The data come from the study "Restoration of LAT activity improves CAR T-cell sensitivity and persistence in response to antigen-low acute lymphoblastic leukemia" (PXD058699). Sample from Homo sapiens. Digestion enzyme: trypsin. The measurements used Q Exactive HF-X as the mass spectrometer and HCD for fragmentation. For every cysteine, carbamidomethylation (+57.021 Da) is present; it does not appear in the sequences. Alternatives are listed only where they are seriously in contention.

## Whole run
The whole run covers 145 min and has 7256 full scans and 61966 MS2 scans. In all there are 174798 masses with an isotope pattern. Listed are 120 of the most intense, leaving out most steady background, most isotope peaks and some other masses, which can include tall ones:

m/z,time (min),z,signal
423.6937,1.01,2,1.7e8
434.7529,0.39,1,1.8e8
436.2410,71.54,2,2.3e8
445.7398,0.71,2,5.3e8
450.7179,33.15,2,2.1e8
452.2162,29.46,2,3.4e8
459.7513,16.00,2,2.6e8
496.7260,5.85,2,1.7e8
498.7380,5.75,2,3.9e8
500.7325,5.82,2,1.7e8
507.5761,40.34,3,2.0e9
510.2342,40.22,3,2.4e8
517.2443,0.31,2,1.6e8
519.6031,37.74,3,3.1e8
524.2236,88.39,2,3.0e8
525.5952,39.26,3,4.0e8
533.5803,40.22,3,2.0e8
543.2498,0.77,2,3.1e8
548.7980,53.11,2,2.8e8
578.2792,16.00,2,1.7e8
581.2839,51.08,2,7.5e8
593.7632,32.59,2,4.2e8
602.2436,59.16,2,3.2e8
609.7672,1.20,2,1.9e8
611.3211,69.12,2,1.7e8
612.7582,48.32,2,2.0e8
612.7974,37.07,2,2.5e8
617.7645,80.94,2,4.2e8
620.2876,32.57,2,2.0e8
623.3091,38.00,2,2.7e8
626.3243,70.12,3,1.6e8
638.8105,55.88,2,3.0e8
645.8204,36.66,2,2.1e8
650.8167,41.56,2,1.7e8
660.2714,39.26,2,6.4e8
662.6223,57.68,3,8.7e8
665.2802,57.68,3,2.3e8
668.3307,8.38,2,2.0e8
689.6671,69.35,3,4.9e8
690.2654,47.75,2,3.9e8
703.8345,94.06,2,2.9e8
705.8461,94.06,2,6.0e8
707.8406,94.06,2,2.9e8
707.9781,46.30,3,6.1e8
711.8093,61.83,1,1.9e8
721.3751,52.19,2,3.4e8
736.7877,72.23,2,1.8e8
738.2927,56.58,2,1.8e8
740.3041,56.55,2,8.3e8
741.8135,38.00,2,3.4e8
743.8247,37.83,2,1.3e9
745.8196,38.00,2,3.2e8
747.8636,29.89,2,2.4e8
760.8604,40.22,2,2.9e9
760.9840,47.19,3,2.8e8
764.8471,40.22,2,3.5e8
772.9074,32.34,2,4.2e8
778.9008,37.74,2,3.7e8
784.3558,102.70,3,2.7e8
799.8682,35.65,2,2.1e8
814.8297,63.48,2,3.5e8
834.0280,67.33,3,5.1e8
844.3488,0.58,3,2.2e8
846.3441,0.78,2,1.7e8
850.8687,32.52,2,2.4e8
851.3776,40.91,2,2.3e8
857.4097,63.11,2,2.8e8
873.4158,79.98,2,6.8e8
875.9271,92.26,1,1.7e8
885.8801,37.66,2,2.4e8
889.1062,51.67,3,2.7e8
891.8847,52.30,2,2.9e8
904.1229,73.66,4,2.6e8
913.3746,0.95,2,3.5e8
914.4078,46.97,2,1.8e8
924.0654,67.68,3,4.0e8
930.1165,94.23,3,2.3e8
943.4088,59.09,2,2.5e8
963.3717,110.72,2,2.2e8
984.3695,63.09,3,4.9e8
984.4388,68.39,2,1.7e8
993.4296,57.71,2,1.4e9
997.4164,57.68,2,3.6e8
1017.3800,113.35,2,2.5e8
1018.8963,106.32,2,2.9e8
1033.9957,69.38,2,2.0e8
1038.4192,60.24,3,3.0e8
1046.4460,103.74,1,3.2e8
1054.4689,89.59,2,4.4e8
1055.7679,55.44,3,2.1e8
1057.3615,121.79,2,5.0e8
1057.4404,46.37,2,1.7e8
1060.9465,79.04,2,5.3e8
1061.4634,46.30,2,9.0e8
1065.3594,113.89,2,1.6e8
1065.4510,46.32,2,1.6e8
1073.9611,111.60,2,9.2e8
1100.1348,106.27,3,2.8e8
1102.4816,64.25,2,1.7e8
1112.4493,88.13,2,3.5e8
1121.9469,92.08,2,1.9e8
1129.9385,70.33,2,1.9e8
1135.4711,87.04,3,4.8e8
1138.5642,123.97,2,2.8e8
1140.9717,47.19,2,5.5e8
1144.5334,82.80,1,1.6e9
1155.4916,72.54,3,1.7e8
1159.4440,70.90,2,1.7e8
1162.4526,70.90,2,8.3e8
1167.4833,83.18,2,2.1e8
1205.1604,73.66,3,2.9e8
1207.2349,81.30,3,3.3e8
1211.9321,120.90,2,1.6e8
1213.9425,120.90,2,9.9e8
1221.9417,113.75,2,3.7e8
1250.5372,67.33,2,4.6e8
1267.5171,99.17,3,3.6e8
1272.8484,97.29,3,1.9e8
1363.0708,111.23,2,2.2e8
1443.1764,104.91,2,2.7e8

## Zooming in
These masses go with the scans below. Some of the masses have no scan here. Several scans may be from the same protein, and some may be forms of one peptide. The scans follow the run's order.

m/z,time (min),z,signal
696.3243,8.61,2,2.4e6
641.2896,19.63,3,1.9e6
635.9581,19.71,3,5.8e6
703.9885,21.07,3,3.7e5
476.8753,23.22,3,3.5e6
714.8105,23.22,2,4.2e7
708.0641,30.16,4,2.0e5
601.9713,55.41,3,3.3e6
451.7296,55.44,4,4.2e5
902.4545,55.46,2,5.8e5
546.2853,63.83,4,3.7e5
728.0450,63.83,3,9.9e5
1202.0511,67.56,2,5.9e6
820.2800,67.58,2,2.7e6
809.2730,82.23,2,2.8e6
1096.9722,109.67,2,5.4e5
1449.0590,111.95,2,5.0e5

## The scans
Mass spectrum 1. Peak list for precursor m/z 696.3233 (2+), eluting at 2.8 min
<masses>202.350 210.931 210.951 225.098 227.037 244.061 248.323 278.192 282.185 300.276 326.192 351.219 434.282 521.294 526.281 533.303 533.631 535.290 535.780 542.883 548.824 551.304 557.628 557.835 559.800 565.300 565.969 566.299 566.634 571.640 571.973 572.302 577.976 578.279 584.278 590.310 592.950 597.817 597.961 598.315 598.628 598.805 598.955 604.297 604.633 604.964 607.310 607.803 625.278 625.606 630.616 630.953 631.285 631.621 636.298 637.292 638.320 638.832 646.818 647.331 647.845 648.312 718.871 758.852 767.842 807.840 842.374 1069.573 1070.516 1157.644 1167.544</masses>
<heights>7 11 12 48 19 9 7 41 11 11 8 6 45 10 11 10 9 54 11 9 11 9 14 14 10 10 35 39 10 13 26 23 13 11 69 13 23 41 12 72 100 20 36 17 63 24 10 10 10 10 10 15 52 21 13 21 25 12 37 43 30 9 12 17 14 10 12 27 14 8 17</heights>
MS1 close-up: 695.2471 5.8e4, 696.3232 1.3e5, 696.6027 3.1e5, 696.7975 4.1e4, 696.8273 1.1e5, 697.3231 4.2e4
Peak labels: none made
Candidate: no reliable match

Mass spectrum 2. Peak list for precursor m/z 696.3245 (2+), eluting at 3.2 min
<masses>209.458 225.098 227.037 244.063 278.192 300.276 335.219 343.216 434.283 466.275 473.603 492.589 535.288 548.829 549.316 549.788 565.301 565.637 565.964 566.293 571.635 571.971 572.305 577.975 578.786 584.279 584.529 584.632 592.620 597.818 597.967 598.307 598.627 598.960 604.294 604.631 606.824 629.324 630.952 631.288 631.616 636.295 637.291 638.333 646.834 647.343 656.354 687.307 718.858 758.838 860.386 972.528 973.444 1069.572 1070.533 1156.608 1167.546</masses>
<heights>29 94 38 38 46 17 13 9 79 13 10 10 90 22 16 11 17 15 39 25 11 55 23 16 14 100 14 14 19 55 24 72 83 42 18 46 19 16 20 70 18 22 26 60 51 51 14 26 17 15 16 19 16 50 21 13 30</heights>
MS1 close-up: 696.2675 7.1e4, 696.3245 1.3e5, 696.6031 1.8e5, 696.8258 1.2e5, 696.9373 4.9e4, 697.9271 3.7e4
Peak labels: none made
Candidate: unknown

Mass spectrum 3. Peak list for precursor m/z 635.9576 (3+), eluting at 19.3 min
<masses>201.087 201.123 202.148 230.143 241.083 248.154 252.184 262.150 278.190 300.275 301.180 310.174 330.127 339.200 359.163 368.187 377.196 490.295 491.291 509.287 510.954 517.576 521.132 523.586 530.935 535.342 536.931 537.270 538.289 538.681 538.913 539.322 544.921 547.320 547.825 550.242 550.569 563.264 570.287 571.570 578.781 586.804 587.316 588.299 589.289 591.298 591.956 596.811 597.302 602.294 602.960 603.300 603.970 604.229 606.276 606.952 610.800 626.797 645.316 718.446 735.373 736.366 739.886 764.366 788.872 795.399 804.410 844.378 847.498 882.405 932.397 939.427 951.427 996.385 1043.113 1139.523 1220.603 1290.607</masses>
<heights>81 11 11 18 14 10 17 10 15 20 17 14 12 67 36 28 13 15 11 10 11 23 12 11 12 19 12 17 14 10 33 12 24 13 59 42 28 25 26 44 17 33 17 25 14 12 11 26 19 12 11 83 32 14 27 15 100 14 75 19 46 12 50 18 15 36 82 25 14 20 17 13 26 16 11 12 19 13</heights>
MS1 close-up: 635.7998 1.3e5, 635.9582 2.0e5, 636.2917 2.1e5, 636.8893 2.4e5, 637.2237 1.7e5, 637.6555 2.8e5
Peak labels: {"y3 +GMK[Label:2H(4)]": 339.200, "y11": 1220.603, "y11++": 610.800, "y14++ +GK[Label:2H(4)]S[Phospho]": 788.872, "b2 +AE": 201.087, "b3 +E": 330.127, "y11-NH3++": 602.294, "y12-H3PO4++": 645.316, "y14-H3PO4++": 739.886, "y15-H3PO4++": 804.410, "y15-H2O++": 844.378, "b6-H3PO4": 588.299, "p-H3PO4+++": 603.300}
Candidate: AEEGK[Label:2H(4)]S[Phospho]PFR[Label:13C(6)]ESSGDGMK[Label:2H(4)], moderate, 65%
Protein: Zinc finger protein 609 (ZNF609, O15014), if the peptide is right

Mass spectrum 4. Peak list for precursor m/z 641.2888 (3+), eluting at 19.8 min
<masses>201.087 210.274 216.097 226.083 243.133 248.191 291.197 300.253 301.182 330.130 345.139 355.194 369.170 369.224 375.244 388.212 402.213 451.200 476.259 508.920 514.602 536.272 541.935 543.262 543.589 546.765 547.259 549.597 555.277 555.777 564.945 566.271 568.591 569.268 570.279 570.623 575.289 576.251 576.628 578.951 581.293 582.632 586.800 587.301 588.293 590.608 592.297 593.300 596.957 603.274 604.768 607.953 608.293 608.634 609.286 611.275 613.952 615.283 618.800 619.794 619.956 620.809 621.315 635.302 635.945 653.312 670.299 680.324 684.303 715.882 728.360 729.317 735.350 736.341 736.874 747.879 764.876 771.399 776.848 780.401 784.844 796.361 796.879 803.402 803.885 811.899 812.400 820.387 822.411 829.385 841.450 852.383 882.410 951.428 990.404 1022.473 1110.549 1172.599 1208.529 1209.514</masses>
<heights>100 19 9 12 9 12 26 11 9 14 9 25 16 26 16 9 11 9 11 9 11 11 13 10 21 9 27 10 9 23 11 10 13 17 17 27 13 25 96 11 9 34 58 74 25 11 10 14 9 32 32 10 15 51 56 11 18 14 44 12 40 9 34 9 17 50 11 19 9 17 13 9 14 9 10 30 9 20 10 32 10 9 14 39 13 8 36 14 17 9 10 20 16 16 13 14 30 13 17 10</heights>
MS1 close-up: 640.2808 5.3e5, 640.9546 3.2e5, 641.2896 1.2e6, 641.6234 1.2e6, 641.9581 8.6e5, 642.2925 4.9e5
Peak labels: {"y3 +GM[Oxidation]K[Label:2H(4)]": 355.194, "y10++": 570.279, "y11++ +P": 618.800, "y14++ +GK[Label:2H(4)]S[Phospho]": 796.879, "b2 +AE": 201.087, "b3 +E": 330.130, "b9++": 546.765, "b10++ +E": 611.275, "y3-CH4SO": 291.197, "y11-CH4SO": 1172.599, "y11-CH4SO++": 586.800, "y12-H3PO4++": 653.312, "y14-H3PO4++": 747.879, "y14-CH4SO++": 764.876, "y15-H3PO4++": 812.400, "y15-H2O++": 852.383, "b6-H3PO4": 588.293, "b14-H3PO4++": 735.350, "p-H3PO4+++": 608.634, "p-CH4SO+++": 619.956, "y11-CH4SO++ 13C": 587.301}
Candidate: AEEGK[Label:2H(4)]S[Phospho]PFR[Label:13C(6)]ESSGDGM[Oxidation]K[Label:2H(4)], very high, 98%
Protein: Zinc finger protein 609 (ZNF609, O15014)

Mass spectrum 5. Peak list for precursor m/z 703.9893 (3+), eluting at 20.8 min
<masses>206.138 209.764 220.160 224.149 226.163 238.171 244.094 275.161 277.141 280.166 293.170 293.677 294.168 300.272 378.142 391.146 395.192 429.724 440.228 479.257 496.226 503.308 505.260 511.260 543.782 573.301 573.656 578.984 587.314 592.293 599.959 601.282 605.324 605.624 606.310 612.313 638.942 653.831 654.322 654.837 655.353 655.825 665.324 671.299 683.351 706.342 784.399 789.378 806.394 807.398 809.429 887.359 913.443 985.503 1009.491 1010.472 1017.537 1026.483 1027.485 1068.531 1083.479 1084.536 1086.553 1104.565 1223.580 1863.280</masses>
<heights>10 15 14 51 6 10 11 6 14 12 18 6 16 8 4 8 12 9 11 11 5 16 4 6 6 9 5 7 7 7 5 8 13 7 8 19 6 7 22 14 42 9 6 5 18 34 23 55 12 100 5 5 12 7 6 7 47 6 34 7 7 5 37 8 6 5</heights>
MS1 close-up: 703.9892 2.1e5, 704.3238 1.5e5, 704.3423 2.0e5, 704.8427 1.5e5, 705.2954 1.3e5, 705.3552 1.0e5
Peak labels: {"y2 +SK[Label:2H(4)]": 238.171, "y4 +SD": 440.228, "y5 +A": 511.260, "y6 +T": 612.313, "y7 +A": 683.351, "y8 +T": 784.399, "y9 +E": 913.443, "y10 +N": 1027.485, "b2 +MR[Label:13C(6)]": 294.168, "b4 +PN": 505.260, "b5 +S": 592.293, "b6 +N": 706.342, "b7 +T[Phospho]": 887.359, "b9 +PV": 1083.479, "y2-H2O": 220.160, "y10-H2O": 1009.491, "y10-NH3": 1010.472, "y13-H3PO4++": 653.831, "b2-NH3": 277.141, "b7-H3PO4": 789.378, "b7-H3PO4++": 395.192, "b9-H3PO4": 985.503, "b12-H3PO4++": 665.324, "int T[Phospho]PV": 378.142}
Candidate: MR[Label:13C(6)]PNSNT[Phospho]PVNETATASDSK[Label:2H(4)], very high, 99%
Protein: Zinc finger protein 609 (ZNF609, O15014)

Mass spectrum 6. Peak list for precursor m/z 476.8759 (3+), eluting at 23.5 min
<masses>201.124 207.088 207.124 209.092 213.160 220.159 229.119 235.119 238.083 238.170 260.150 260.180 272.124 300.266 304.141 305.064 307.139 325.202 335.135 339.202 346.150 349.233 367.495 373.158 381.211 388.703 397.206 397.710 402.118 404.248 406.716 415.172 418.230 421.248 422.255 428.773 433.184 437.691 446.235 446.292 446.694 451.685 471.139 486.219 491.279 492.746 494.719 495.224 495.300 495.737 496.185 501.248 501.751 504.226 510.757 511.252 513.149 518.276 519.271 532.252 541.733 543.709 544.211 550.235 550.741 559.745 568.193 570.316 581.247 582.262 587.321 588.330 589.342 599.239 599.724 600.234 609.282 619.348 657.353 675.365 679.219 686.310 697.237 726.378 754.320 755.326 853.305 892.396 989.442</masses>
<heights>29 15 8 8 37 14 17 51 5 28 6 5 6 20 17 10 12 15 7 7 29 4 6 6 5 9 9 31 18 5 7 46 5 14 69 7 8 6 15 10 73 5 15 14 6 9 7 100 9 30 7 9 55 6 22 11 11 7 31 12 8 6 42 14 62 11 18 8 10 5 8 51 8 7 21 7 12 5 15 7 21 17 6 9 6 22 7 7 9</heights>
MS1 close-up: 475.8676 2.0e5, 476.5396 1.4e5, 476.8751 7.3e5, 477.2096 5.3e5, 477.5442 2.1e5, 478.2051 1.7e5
Peak labels: {"y2 +SK[Label:2H(4)]": 238.170, "y3 +S": 325.202, "y4 +P": 422.255, "y6 +PS[Phospho]": 686.310, "y7 +S[Phospho]": 853.305, "y9++ +PH": 544.211, "b2 +LV": 213.160, "y2-H2O": 220.159, "y4-H2O": 404.248, "y5-H3PO4": 491.279, "y6-H3PO4": 588.330, "y7-H3PO4": 755.326, "y8-H3PO4++": 446.694, "y9-H3PO4": 989.442, "y9-H3PO4++": 495.224, "y10-H3PO4++": 559.745, "y10-H2O++": 599.724, "y11-H3PO4++": 609.282, "b4-H2O": 421.248, "b9-H2O++": 543.709, "int PSS": 272.124, "int PHS[Phospho]": 402.118}
Candidate: LVEPHS[Phospho]PS[Phospho]PSSK[Label:2H(4)], very high, 99%
Protein: Zinc finger protein 609 (ZNF609, O15014)

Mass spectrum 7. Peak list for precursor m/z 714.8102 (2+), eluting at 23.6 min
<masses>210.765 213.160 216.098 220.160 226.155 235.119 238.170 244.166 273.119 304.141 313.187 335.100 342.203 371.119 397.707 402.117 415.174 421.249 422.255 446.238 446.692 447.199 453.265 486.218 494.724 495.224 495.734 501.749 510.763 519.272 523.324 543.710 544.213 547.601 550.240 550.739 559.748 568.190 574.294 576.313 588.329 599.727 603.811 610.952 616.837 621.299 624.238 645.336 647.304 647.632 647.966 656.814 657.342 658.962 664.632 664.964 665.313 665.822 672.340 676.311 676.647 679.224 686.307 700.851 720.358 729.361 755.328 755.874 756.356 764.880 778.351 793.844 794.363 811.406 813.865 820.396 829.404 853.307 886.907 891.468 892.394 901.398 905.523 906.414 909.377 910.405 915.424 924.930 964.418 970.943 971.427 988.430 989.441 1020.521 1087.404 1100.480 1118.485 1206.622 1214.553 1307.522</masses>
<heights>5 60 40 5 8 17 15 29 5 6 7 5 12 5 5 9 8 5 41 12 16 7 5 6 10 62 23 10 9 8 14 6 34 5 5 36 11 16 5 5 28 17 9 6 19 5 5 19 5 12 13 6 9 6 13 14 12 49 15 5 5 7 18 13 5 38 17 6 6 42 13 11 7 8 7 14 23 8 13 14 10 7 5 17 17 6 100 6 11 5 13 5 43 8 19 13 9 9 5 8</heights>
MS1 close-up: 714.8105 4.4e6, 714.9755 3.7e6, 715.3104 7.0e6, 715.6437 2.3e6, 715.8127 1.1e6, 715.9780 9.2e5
The same neutral mass as scan 6, at another charge and at about the same time. The peaks in common include scan 6's b2, y2, y4, y6, y7 and y9++.
Peak labels: {"y2 +SK[Label:2H(4)]": 238.170, "y4 +PS": 422.255, "y6 +PS[Phospho]": 686.307, "y7 +S[Phospho]": 853.307, "y9++ +PH": 544.213, "b2 +LV": 213.160, "b3 +E": 342.203, "b5 +PH": 576.313, "y2-H2O": 220.160, "y6-H3PO4": 588.329, "y7-H3PO4": 755.328, "y8-H3PO4": 892.394, "y9-H3PO4": 989.441, "y9-H3PO4++": 495.224, "y10-H3PO4": 1118.485, "y10-H3PO4++": 559.748, "y10-H2O++": 599.727, "b4-H2O": 421.249, "b6-H3PO4": 645.336, "b9-H2O++": 543.710, "p-H3PO4++": 665.822, "int PHS[Phospho]": 402.117}
Candidate: LVEPHS[Phospho]PS[Phospho]PSSK[Label:2H(4)], very high, 99%
Protein: Zinc finger protein 609 (ZNF609, O15014)

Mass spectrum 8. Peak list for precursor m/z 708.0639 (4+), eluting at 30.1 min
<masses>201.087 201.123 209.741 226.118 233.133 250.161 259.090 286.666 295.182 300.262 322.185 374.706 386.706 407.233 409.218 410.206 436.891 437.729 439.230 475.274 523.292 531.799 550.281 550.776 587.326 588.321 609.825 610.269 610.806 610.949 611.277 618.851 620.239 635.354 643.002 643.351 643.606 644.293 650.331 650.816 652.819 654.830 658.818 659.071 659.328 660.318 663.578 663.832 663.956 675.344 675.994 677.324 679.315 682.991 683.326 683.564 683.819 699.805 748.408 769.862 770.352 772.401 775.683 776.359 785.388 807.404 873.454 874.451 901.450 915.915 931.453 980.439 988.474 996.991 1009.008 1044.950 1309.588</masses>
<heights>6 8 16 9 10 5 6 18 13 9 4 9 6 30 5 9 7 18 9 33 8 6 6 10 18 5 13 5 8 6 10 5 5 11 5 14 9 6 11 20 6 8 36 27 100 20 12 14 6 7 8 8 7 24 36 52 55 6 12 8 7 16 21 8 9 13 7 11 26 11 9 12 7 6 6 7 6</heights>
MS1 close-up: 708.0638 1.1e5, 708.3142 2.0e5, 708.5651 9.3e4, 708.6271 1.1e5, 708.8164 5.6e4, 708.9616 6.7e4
Peak labels: {"y3 +PER[Label:13C(6)]": 407.233, "y14+++": 643.606, "b2 +SR[Label:13C(6)]": 250.161, "b4 +PQ": 475.274, "b5++ +P": 286.666, "b6++ +A": 322.185, "b7 +E": 772.401, "b7++": 386.706, "b8 +E": 901.450, "y5-H3PO4": 587.326, "y9-H2O++": 644.293, "y10-H3PO4++": 654.830, "y12-H3PO4++": 769.862, "y14-H3PO4++": 915.915, "y15-H3PO4++": 980.439, "y16-H3PO4++": 1044.950, "b2-NH3": 233.133, "a8": 873.454, "p-H3PO4++++": 683.564, "p-H3PO4++++ 13C": 683.819}
Candidate: SR[Label:13C(6)]PQPAEEYEDDTER[Label:13C(6)]R[Label:13C(6)]S[Phospho]PT[Phospho]PER[Label:13C(6)], moderate, 65% or SR[Label:13C(6)]PQPAEEYEDDT[Phospho]ER[Label:13C(6)]R[Label:13C(6)]SPT[Phospho]PER[Label:13C(6)], very low, 15% or SR[Label:13C(6)]PQPAEEYEDDT[Phospho]ER[Label:13C(6)]R[Label:13C(6)]S[Phospho]PTPER[Label:13C(6)], very low, 5%
These differ only in where the modification sits.
Protein: Titin (TTN, Q8WZ42)

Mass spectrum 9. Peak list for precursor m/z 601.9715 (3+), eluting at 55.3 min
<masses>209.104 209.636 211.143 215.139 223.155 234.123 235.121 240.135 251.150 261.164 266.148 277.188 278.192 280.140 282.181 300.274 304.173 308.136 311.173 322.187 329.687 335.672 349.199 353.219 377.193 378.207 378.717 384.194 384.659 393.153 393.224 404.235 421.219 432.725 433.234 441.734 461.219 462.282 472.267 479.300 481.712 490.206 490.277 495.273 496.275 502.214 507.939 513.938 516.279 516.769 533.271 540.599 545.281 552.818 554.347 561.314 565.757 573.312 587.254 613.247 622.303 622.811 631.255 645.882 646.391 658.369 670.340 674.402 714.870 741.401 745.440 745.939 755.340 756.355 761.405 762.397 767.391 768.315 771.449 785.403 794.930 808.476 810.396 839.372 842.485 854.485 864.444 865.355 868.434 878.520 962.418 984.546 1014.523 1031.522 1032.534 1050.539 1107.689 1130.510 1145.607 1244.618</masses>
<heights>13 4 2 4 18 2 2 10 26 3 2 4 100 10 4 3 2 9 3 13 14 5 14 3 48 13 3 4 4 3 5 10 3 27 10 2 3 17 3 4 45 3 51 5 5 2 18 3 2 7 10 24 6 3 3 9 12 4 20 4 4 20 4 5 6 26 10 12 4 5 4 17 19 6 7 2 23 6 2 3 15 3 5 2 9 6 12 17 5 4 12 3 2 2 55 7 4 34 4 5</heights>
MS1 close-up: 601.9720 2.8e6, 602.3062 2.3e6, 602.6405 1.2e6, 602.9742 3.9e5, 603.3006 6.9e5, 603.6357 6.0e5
Peak labels: {"y2 +PR[Label:13C(6)]": 278.192, "y4 +GS[Phospho]": 502.214, "y5 +E": 631.255, "y6 +H": 768.315, "y6++": 384.659, "y7 +P": 865.355, "y8 +P": 962.418, "y8++": 481.712, "y10 +PA": 1130.510, "y10++": 565.757, "y11++ +I": 622.303, "y15++": 810.396, "y15+++": 540.599, "b3 +ALP": 282.181, "b4 +A": 353.219, "b6 +AH": 561.314, "b7 +I": 674.402, "b8 +P": 771.449, "b9 +A": 842.485, "y2-NH3": 261.164, "y4-H3PO4": 404.235, "y5-H3PO4": 533.271, "y5-H2O": 613.247, "y6-H3PO4": 670.340, "y6-H3PO4++": 335.672, "y7-H3PO4": 767.391, "y7-H3PO4++": 384.194, "y8-H3PO4": 864.444, "y8-H3PO4++": 432.725, "y10-H3PO4": 1032.534, "y10-H3PO4++": 516.769, "y11-H3PO4": 1145.607, "y11-H3PO4++": 573.312, "y15-H3PO4++": 761.405, "b15-H3PO4++": 714.870, "int AH": 209.104, "int LP": 211.143, "int HI-CO": 223.155, "int PH": 235.121, "int PAA": 240.135, "int HI": 251.150, "int PAP": 266.148, "int AAH": 280.140, "int AHI": 322.187, "int PAAH": 377.193, "int AAHI": 393.224, "int PAAHI": 490.277}
Candidate: ALPAAHIPAPPHEGS[Phospho]PR[Label:13C(6)], very high, 99%
Protein: Zinc finger protein with KRAB and SCAN domains 1 (ZKSCAN1, P17029)

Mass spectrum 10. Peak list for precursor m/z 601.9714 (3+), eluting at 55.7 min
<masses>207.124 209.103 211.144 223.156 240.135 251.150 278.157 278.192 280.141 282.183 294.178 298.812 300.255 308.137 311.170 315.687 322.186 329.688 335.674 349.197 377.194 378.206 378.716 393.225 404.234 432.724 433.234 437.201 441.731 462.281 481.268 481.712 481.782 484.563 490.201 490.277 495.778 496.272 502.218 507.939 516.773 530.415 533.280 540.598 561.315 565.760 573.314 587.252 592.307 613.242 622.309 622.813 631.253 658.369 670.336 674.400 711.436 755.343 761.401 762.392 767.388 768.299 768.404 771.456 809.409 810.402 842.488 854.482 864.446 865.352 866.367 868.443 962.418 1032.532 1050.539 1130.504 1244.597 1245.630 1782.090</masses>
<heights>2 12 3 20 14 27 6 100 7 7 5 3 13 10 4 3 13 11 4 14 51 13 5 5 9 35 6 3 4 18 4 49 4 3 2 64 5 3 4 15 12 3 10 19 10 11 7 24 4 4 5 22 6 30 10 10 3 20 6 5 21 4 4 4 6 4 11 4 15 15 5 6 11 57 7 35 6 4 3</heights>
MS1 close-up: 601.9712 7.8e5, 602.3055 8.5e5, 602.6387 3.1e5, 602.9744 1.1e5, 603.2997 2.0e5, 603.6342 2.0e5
The same precursor as scan 9 and at about the same time. Shared peaks include scan 9's y7, y8, y8++, y10, y10++, y11++, y15++ and y15+++.
Peak labels: {"y2 +PR[Label:13C(6)]": 278.192, "y4 +GS[Phospho]": 502.218, "y5 +E": 631.253, "y6 +H": 768.299, "y7 +P": 865.352, "y8 +P": 962.418, "y8++": 481.712, "y10 +PA": 1130.504, "y10++": 565.760, "y11++ +I": 622.309, "y15++": 810.402, "y15+++": 540.598, "b3 +ALP": 282.183, "b6 +AAH": 561.315, "b7 +I": 674.400, "b8 +P": 771.456, "b9 +A": 842.488, "y4-H3PO4": 404.234, "y5-H3PO4": 533.280, "y5-H2O": 613.242, "y6-H3PO4": 670.336, "y6-H3PO4++": 335.674, "y7-H3PO4": 767.388, "y8-H3PO4": 864.446, "y8-H3PO4++": 432.724, "y10-H3PO4": 1032.532, "y10-H3PO4++": 516.773, "y11-H3PO4++": 573.314, "y15-H3PO4++": 761.401, "int AH": 209.103, "int LP": 211.144, "int HI-CO": 223.156, "int PAA": 240.135, "int HI": 251.150, "int AAH": 280.141, "int AHI": 322.186, "int PAAH": 377.194, "int AAHI": 393.225, "int PAAHI": 490.277}
Candidate: ALPAAHIPAPPHEGS[Phospho]PR[Label:13C(6)], very high, 99%
Protein: Zinc finger protein with KRAB and SCAN domains 1 (ZKSCAN1, P17029)

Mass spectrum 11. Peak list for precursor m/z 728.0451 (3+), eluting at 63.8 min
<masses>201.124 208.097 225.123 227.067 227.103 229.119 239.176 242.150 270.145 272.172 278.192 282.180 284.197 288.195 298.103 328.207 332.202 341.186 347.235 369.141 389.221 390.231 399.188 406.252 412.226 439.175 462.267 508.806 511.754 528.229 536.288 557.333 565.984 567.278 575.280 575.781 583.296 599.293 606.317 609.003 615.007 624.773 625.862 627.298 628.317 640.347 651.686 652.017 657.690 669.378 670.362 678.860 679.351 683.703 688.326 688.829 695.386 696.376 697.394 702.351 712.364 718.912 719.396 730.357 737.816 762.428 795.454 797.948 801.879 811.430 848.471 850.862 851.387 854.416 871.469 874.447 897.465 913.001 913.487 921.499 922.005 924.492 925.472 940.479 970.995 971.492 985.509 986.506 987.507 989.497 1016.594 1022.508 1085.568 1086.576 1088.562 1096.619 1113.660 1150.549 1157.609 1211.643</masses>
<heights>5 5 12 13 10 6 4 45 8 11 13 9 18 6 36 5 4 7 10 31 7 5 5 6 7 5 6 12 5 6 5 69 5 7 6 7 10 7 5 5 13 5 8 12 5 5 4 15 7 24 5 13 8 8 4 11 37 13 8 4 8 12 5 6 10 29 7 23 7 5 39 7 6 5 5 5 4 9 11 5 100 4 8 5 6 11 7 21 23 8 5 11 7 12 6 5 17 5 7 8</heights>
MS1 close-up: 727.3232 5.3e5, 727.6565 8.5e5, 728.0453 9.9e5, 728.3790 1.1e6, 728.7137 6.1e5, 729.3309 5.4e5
Peak labels: {"y10": 1211.643, "y10++": 606.317, "y14++": 811.430, "y16++ +TA": 897.465, "y17++ +F": 970.995, "b2 +LQ": 242.150, "b3 +F": 389.221, "b9": 971.492, "b11++ +PP": 583.296, "y6-H3PO4++": 347.235, "y9-H3PO4": 1016.594, "y9-H3PO4++": 508.806, "y10-H3PO4": 1113.660, "y10-H3PO4++": 557.333, "y11-H3PO4++": 625.862, "y12-H3PO4++": 669.378, "y13-H3PO4++": 718.912, "y14-H3PO4++": 762.428, "y15-H3PO4++": 797.948, "y16-H3PO4++": 848.471, "y17-H3PO4++": 922.005, "b2-NH3": 225.123, "p-H3PO4+++": 695.386, "int PE": 227.103}
Candidate: LQFTASVSHPPPEAR[Label:13C(6)]PLS[Phospho]R[Label:13C(6)], very high, 99%
Protein: Trafficking protein particle complex subunit 14 (TRAPPC14, Q8WVR3)

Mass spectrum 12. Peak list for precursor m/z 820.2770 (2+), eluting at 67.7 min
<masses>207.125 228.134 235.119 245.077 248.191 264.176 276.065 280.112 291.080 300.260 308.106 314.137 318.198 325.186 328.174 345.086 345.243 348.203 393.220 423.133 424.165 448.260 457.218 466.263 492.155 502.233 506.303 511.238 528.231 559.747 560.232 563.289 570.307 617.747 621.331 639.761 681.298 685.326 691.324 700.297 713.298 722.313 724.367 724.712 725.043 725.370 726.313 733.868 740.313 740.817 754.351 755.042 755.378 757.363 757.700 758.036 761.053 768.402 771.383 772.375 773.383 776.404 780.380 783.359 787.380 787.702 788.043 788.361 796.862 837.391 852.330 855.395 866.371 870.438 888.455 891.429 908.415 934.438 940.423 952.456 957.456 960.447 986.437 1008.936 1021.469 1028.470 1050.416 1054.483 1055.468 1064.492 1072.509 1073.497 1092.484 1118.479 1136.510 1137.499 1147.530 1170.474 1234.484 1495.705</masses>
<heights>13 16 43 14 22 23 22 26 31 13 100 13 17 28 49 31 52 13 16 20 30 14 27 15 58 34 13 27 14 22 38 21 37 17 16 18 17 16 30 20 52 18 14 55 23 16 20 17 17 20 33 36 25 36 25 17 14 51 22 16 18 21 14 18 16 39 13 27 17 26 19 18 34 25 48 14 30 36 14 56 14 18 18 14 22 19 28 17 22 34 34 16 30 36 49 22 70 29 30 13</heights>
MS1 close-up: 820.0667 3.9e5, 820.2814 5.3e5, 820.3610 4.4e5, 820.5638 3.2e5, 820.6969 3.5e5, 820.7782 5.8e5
Peak labels: {"y2 +M[Oxidation]R[Label:13C(6)]": 328.174, "y3 +E": 457.218, "y4 +L": 570.307, "y5 +D": 685.326, "y6 +S[Phospho]": 852.330, "y8 +PT": 1050.416, "b2 +FC": 308.106, "b3 +D": 423.133, "y2-CH4SO": 264.176, "y3-CH4SO": 393.220, "y4-CH4SO": 506.303, "y5-CH4SO": 621.331, "y6-H3PO4": 754.351, "y7-H3PO4": 855.395, "y8-H3PO4": 952.456, "y9-H3PO4++": 560.232, "y10-H3PO4": 1234.484, "y10-H3PO4++": 617.747, "b4-H3PO4": 492.155, "a2": 280.112}
Candidate: FCDS[Phospho]PTS[Phospho]DLEM[Oxidation]R[Label:13C(6)], high, 95%
Protein: Zinc finger protein 609 (ZNF609, O15014)

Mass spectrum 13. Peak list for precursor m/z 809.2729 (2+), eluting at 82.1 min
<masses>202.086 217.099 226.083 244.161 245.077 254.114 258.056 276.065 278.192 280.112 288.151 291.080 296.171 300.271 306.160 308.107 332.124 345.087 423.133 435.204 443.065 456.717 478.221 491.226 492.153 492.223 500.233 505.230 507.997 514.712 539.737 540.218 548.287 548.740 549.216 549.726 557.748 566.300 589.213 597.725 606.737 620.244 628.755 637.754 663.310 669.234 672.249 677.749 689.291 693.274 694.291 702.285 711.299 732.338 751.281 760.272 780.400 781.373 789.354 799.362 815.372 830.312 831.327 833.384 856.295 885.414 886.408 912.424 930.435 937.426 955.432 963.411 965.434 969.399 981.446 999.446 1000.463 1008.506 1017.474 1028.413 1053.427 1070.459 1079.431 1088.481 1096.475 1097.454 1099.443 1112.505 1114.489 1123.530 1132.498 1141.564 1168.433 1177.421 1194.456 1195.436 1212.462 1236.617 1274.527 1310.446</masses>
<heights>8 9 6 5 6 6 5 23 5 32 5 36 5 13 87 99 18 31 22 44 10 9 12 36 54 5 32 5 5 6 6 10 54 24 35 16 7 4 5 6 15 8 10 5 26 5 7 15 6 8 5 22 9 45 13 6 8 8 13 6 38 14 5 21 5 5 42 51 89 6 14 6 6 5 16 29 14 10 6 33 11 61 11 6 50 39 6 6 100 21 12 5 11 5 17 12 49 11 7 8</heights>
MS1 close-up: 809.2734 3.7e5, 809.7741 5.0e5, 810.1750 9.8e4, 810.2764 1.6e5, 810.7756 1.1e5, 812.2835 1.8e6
Compared with scan 12, the neutral mass is about 22.01 Da lighter. Shared peaks include scan 12's b2 and b3. Shifted by that mass: scan 12's y2 to 306.160, y3 to 435.204, y4 to 548.287, y5 to 663.310, y6 to 830.312.
Peak labels: {"y2 +MR": 306.160, "y3 +E": 435.204, "y4 +L": 548.287, "y5 +D": 663.310, "y6 +S[Phospho]": 830.312, "y8 +PT": 1028.413, "y8++": 514.712, "y10 +DS[Phospho]": 1310.446, "b2 +FC": 308.107, "b3 +D": 423.133, "y2-H2O": 288.151, "y6-H3PO4": 732.338, "y7-H3PO4": 833.384, "y8-H3PO4": 930.435, "y9-H3PO4++": 549.216, "y10-H3PO4": 1212.462, "y10-H3PO4++": 606.737, "b4-H3PO4": 492.153, "b5-H3PO4": 589.213, "a2": 280.112, "int CD": 276.065, "int CDS[Phospho]": 443.065}
Candidate: FCDS[Phospho]PTS[Phospho]DLEMR, very high, 98%
Protein: Zinc finger protein 609 (ZNF609, O15014)

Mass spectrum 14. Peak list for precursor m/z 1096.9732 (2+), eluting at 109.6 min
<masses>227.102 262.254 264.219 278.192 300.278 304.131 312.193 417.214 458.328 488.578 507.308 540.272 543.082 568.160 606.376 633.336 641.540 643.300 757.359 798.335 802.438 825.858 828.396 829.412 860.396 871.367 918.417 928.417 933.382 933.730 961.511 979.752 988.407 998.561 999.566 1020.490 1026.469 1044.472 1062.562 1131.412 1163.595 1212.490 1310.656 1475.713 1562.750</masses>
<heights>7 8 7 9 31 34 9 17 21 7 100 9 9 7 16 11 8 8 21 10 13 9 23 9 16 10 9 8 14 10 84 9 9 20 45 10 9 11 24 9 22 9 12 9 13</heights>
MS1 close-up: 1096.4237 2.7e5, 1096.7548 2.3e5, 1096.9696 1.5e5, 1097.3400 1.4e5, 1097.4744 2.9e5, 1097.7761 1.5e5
Peak labels: {"y5": 507.308, "y6 +V": 606.376, "y9 +PEE": 961.511, "y10 +T": 1062.562, "y11 +T": 1163.595, "y12 +F": 1310.656, "b3-H3PO4": 304.131, "b4-H3PO4": 417.214, "int PE": 227.102}
Candidate: S[Phospho]FSLSS[Phospho]NFTTPEEVPTGTK[Label:2H(4)], very low, 30% or S[Phospho]FSLS[Phospho]SNFTTPEEVPTGTK[Label:2H(4)], very low, 25% or SFS[Phospho]LSS[Phospho]NFTTPEEVPTGTK[Label:2H(4)], very low, 15% or SFS[Phospho]LS[Phospho]SNFTTPEEVPTGTK[Label:2H(4)], very low, 10%
These differ only in where the modification sits.
Protein: Zinc finger protein with KRAB and SCAN domains 1 (ZKSCAN1, P17029)

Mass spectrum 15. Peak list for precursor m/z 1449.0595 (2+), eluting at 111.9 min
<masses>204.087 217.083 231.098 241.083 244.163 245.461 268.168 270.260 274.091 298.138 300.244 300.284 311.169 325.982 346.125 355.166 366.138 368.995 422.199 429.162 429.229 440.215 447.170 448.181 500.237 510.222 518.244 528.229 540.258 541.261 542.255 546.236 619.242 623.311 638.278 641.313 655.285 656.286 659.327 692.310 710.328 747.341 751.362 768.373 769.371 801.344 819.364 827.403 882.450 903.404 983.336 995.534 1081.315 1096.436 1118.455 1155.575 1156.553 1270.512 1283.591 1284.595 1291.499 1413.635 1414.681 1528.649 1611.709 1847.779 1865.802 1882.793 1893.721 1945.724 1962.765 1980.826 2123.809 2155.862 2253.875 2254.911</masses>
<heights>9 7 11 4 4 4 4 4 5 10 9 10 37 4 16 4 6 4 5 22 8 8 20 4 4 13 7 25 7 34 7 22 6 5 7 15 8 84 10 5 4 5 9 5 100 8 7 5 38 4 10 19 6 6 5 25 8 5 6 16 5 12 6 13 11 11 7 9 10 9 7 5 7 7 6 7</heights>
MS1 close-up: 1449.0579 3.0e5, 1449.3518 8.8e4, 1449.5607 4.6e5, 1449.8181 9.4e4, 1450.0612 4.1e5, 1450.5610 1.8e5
Peak labels: {"y2 +CK[Label:2H(4)]": 311.169, "y3 +E": 440.215, "y4 +T": 541.261, "y5 +D": 656.286, "y6 +I": 769.371, "y7 +I": 882.450, "y8 +L": 995.534, "y9 +C": 1155.575, "y10 +E": 1284.595, "y11 +E": 1413.635, "b2 +TE": 231.098, "b3 +D": 346.125, "b4 +T": 447.170, "b5 +V": 546.236, "b6 +L": 659.327, "b7 +C": 819.364, "y3-H2O": 422.199, "y5-H2O": 638.278, "y6-H2O": 751.362, "y13-H3PO4": 1611.709, "y15-H3PO4": 1893.721, "y18-H3PO4": 2253.875, "b4-H2O": 429.162, "b5-H2O": 528.229, "b6-H2O": 641.313, "b7-H2O": 801.344, "a5": 518.244, "int DT": 217.083}
Candidate: TEDTVLCSS[Phospho]DT[Phospho]DEECLIIDTECK[Label:2H(4)], low, 55% or TEDTVLCS[Phospho]SDT[Phospho]DEECLIIDTECK[Label:2H(4)], very low, 30% or TEDTVLCS[Phospho]S[Phospho]DTDEECLIIDTECK[Label:2H(4)], very low, 10%
These differ only in where the modification sits.
Protein: Little elongation complex subunit 2 (ICE2, Q659A1)

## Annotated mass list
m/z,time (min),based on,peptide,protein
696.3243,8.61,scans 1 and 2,unassigned,-
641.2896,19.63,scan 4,AEEGK[Label:2H(4)]S[Phospho]PFR[Label:13C(6)]ESSGDGM[Oxidation]K[Label:2H(4)],ZNF609
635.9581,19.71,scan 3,AEEGK[Label:2H(4)]S[Phospho]PFR[Label:13C(6)]ESSGDGMK[Label:2H(4)] (uncertain),"ZNF609, if the peptide is right"
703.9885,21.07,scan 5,MR[Label:13C(6)]PNSNT[Phospho]PVNETATASDSK[Label:2H(4)],ZNF609
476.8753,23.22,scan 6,LVEPHS[Phospho]PS[Phospho]PSSK[Label:2H(4)],ZNF609
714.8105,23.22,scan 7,LVEPHS[Phospho]PS[Phospho]PSSK[Label:2H(4)],ZNF609
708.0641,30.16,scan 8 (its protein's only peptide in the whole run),SR[Label:13C(6)]PQPAEEYEDDTER[Label:13C(6)]R[Label:13C(6)]S[Phospho]PT[Phospho]PER[Label:13C(6)] (site uncertain),TTN (rests on one peptide)
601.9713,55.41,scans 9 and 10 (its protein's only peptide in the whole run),ALPAAHIPAPPHEGS[Phospho]PR[Label:13C(6)],ZKSCAN1 (rests on one peptide)
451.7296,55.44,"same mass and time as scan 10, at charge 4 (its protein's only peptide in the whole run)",ALPAAHIPAPPHEGS[Phospho]PR[Label:13C(6)],ZKSCAN1 (rests on one peptide)
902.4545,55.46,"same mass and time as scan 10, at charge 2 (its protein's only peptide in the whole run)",ALPAAHIPAPPHEGS[Phospho]PR[Label:13C(6)],ZKSCAN1 (rests on one peptide)
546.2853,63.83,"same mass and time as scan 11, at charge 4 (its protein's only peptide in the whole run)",LQFTASVSHPPPEAR[Label:13C(6)]PLS[Phospho]R[Label:13C(6)],TRAPPC14 (rests on one peptide)
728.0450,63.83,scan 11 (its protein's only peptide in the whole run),LQFTASVSHPPPEAR[Label:13C(6)]PLS[Phospho]R[Label:13C(6)],TRAPPC14 (rests on one peptide)
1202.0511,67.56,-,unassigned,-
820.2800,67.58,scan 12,FCDS[Phospho]PTS[Phospho]DLEM[Oxidation]R[Label:13C(6)],ZNF609
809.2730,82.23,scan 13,FCDS[Phospho]PTS[Phospho]DLEMR,ZNF609
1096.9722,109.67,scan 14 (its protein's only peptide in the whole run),S[Phospho]FSLSS[Phospho]NFTTPEEVPTGTK[Label:2H(4)] (site uncertain),ZKSCAN1 (rests on one peptide)
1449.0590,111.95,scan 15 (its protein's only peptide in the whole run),TEDTVLCSS[Phospho]DT[Phospho]DEECLIIDTECK[Label:2H(4)] (site uncertain),ICE2 (rests on one peptide)

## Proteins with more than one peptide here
- Scans 4, 5, 6, 7, 12 and 13: 4 peptides of Zinc finger protein 609 (ZNF609, O15014). These scans cover residues 355-366, 375-393, 571-582 and 753-769 of its 1411 residues. Scan 3 may belong here too.
- Scans 9, 10 and 14: 2 peptides of Zinc finger protein with KRAB and SCAN domains 1 (ZKSCAN1, P17029). These scans cover residues 194-210 and 357-375 of its 563 residues.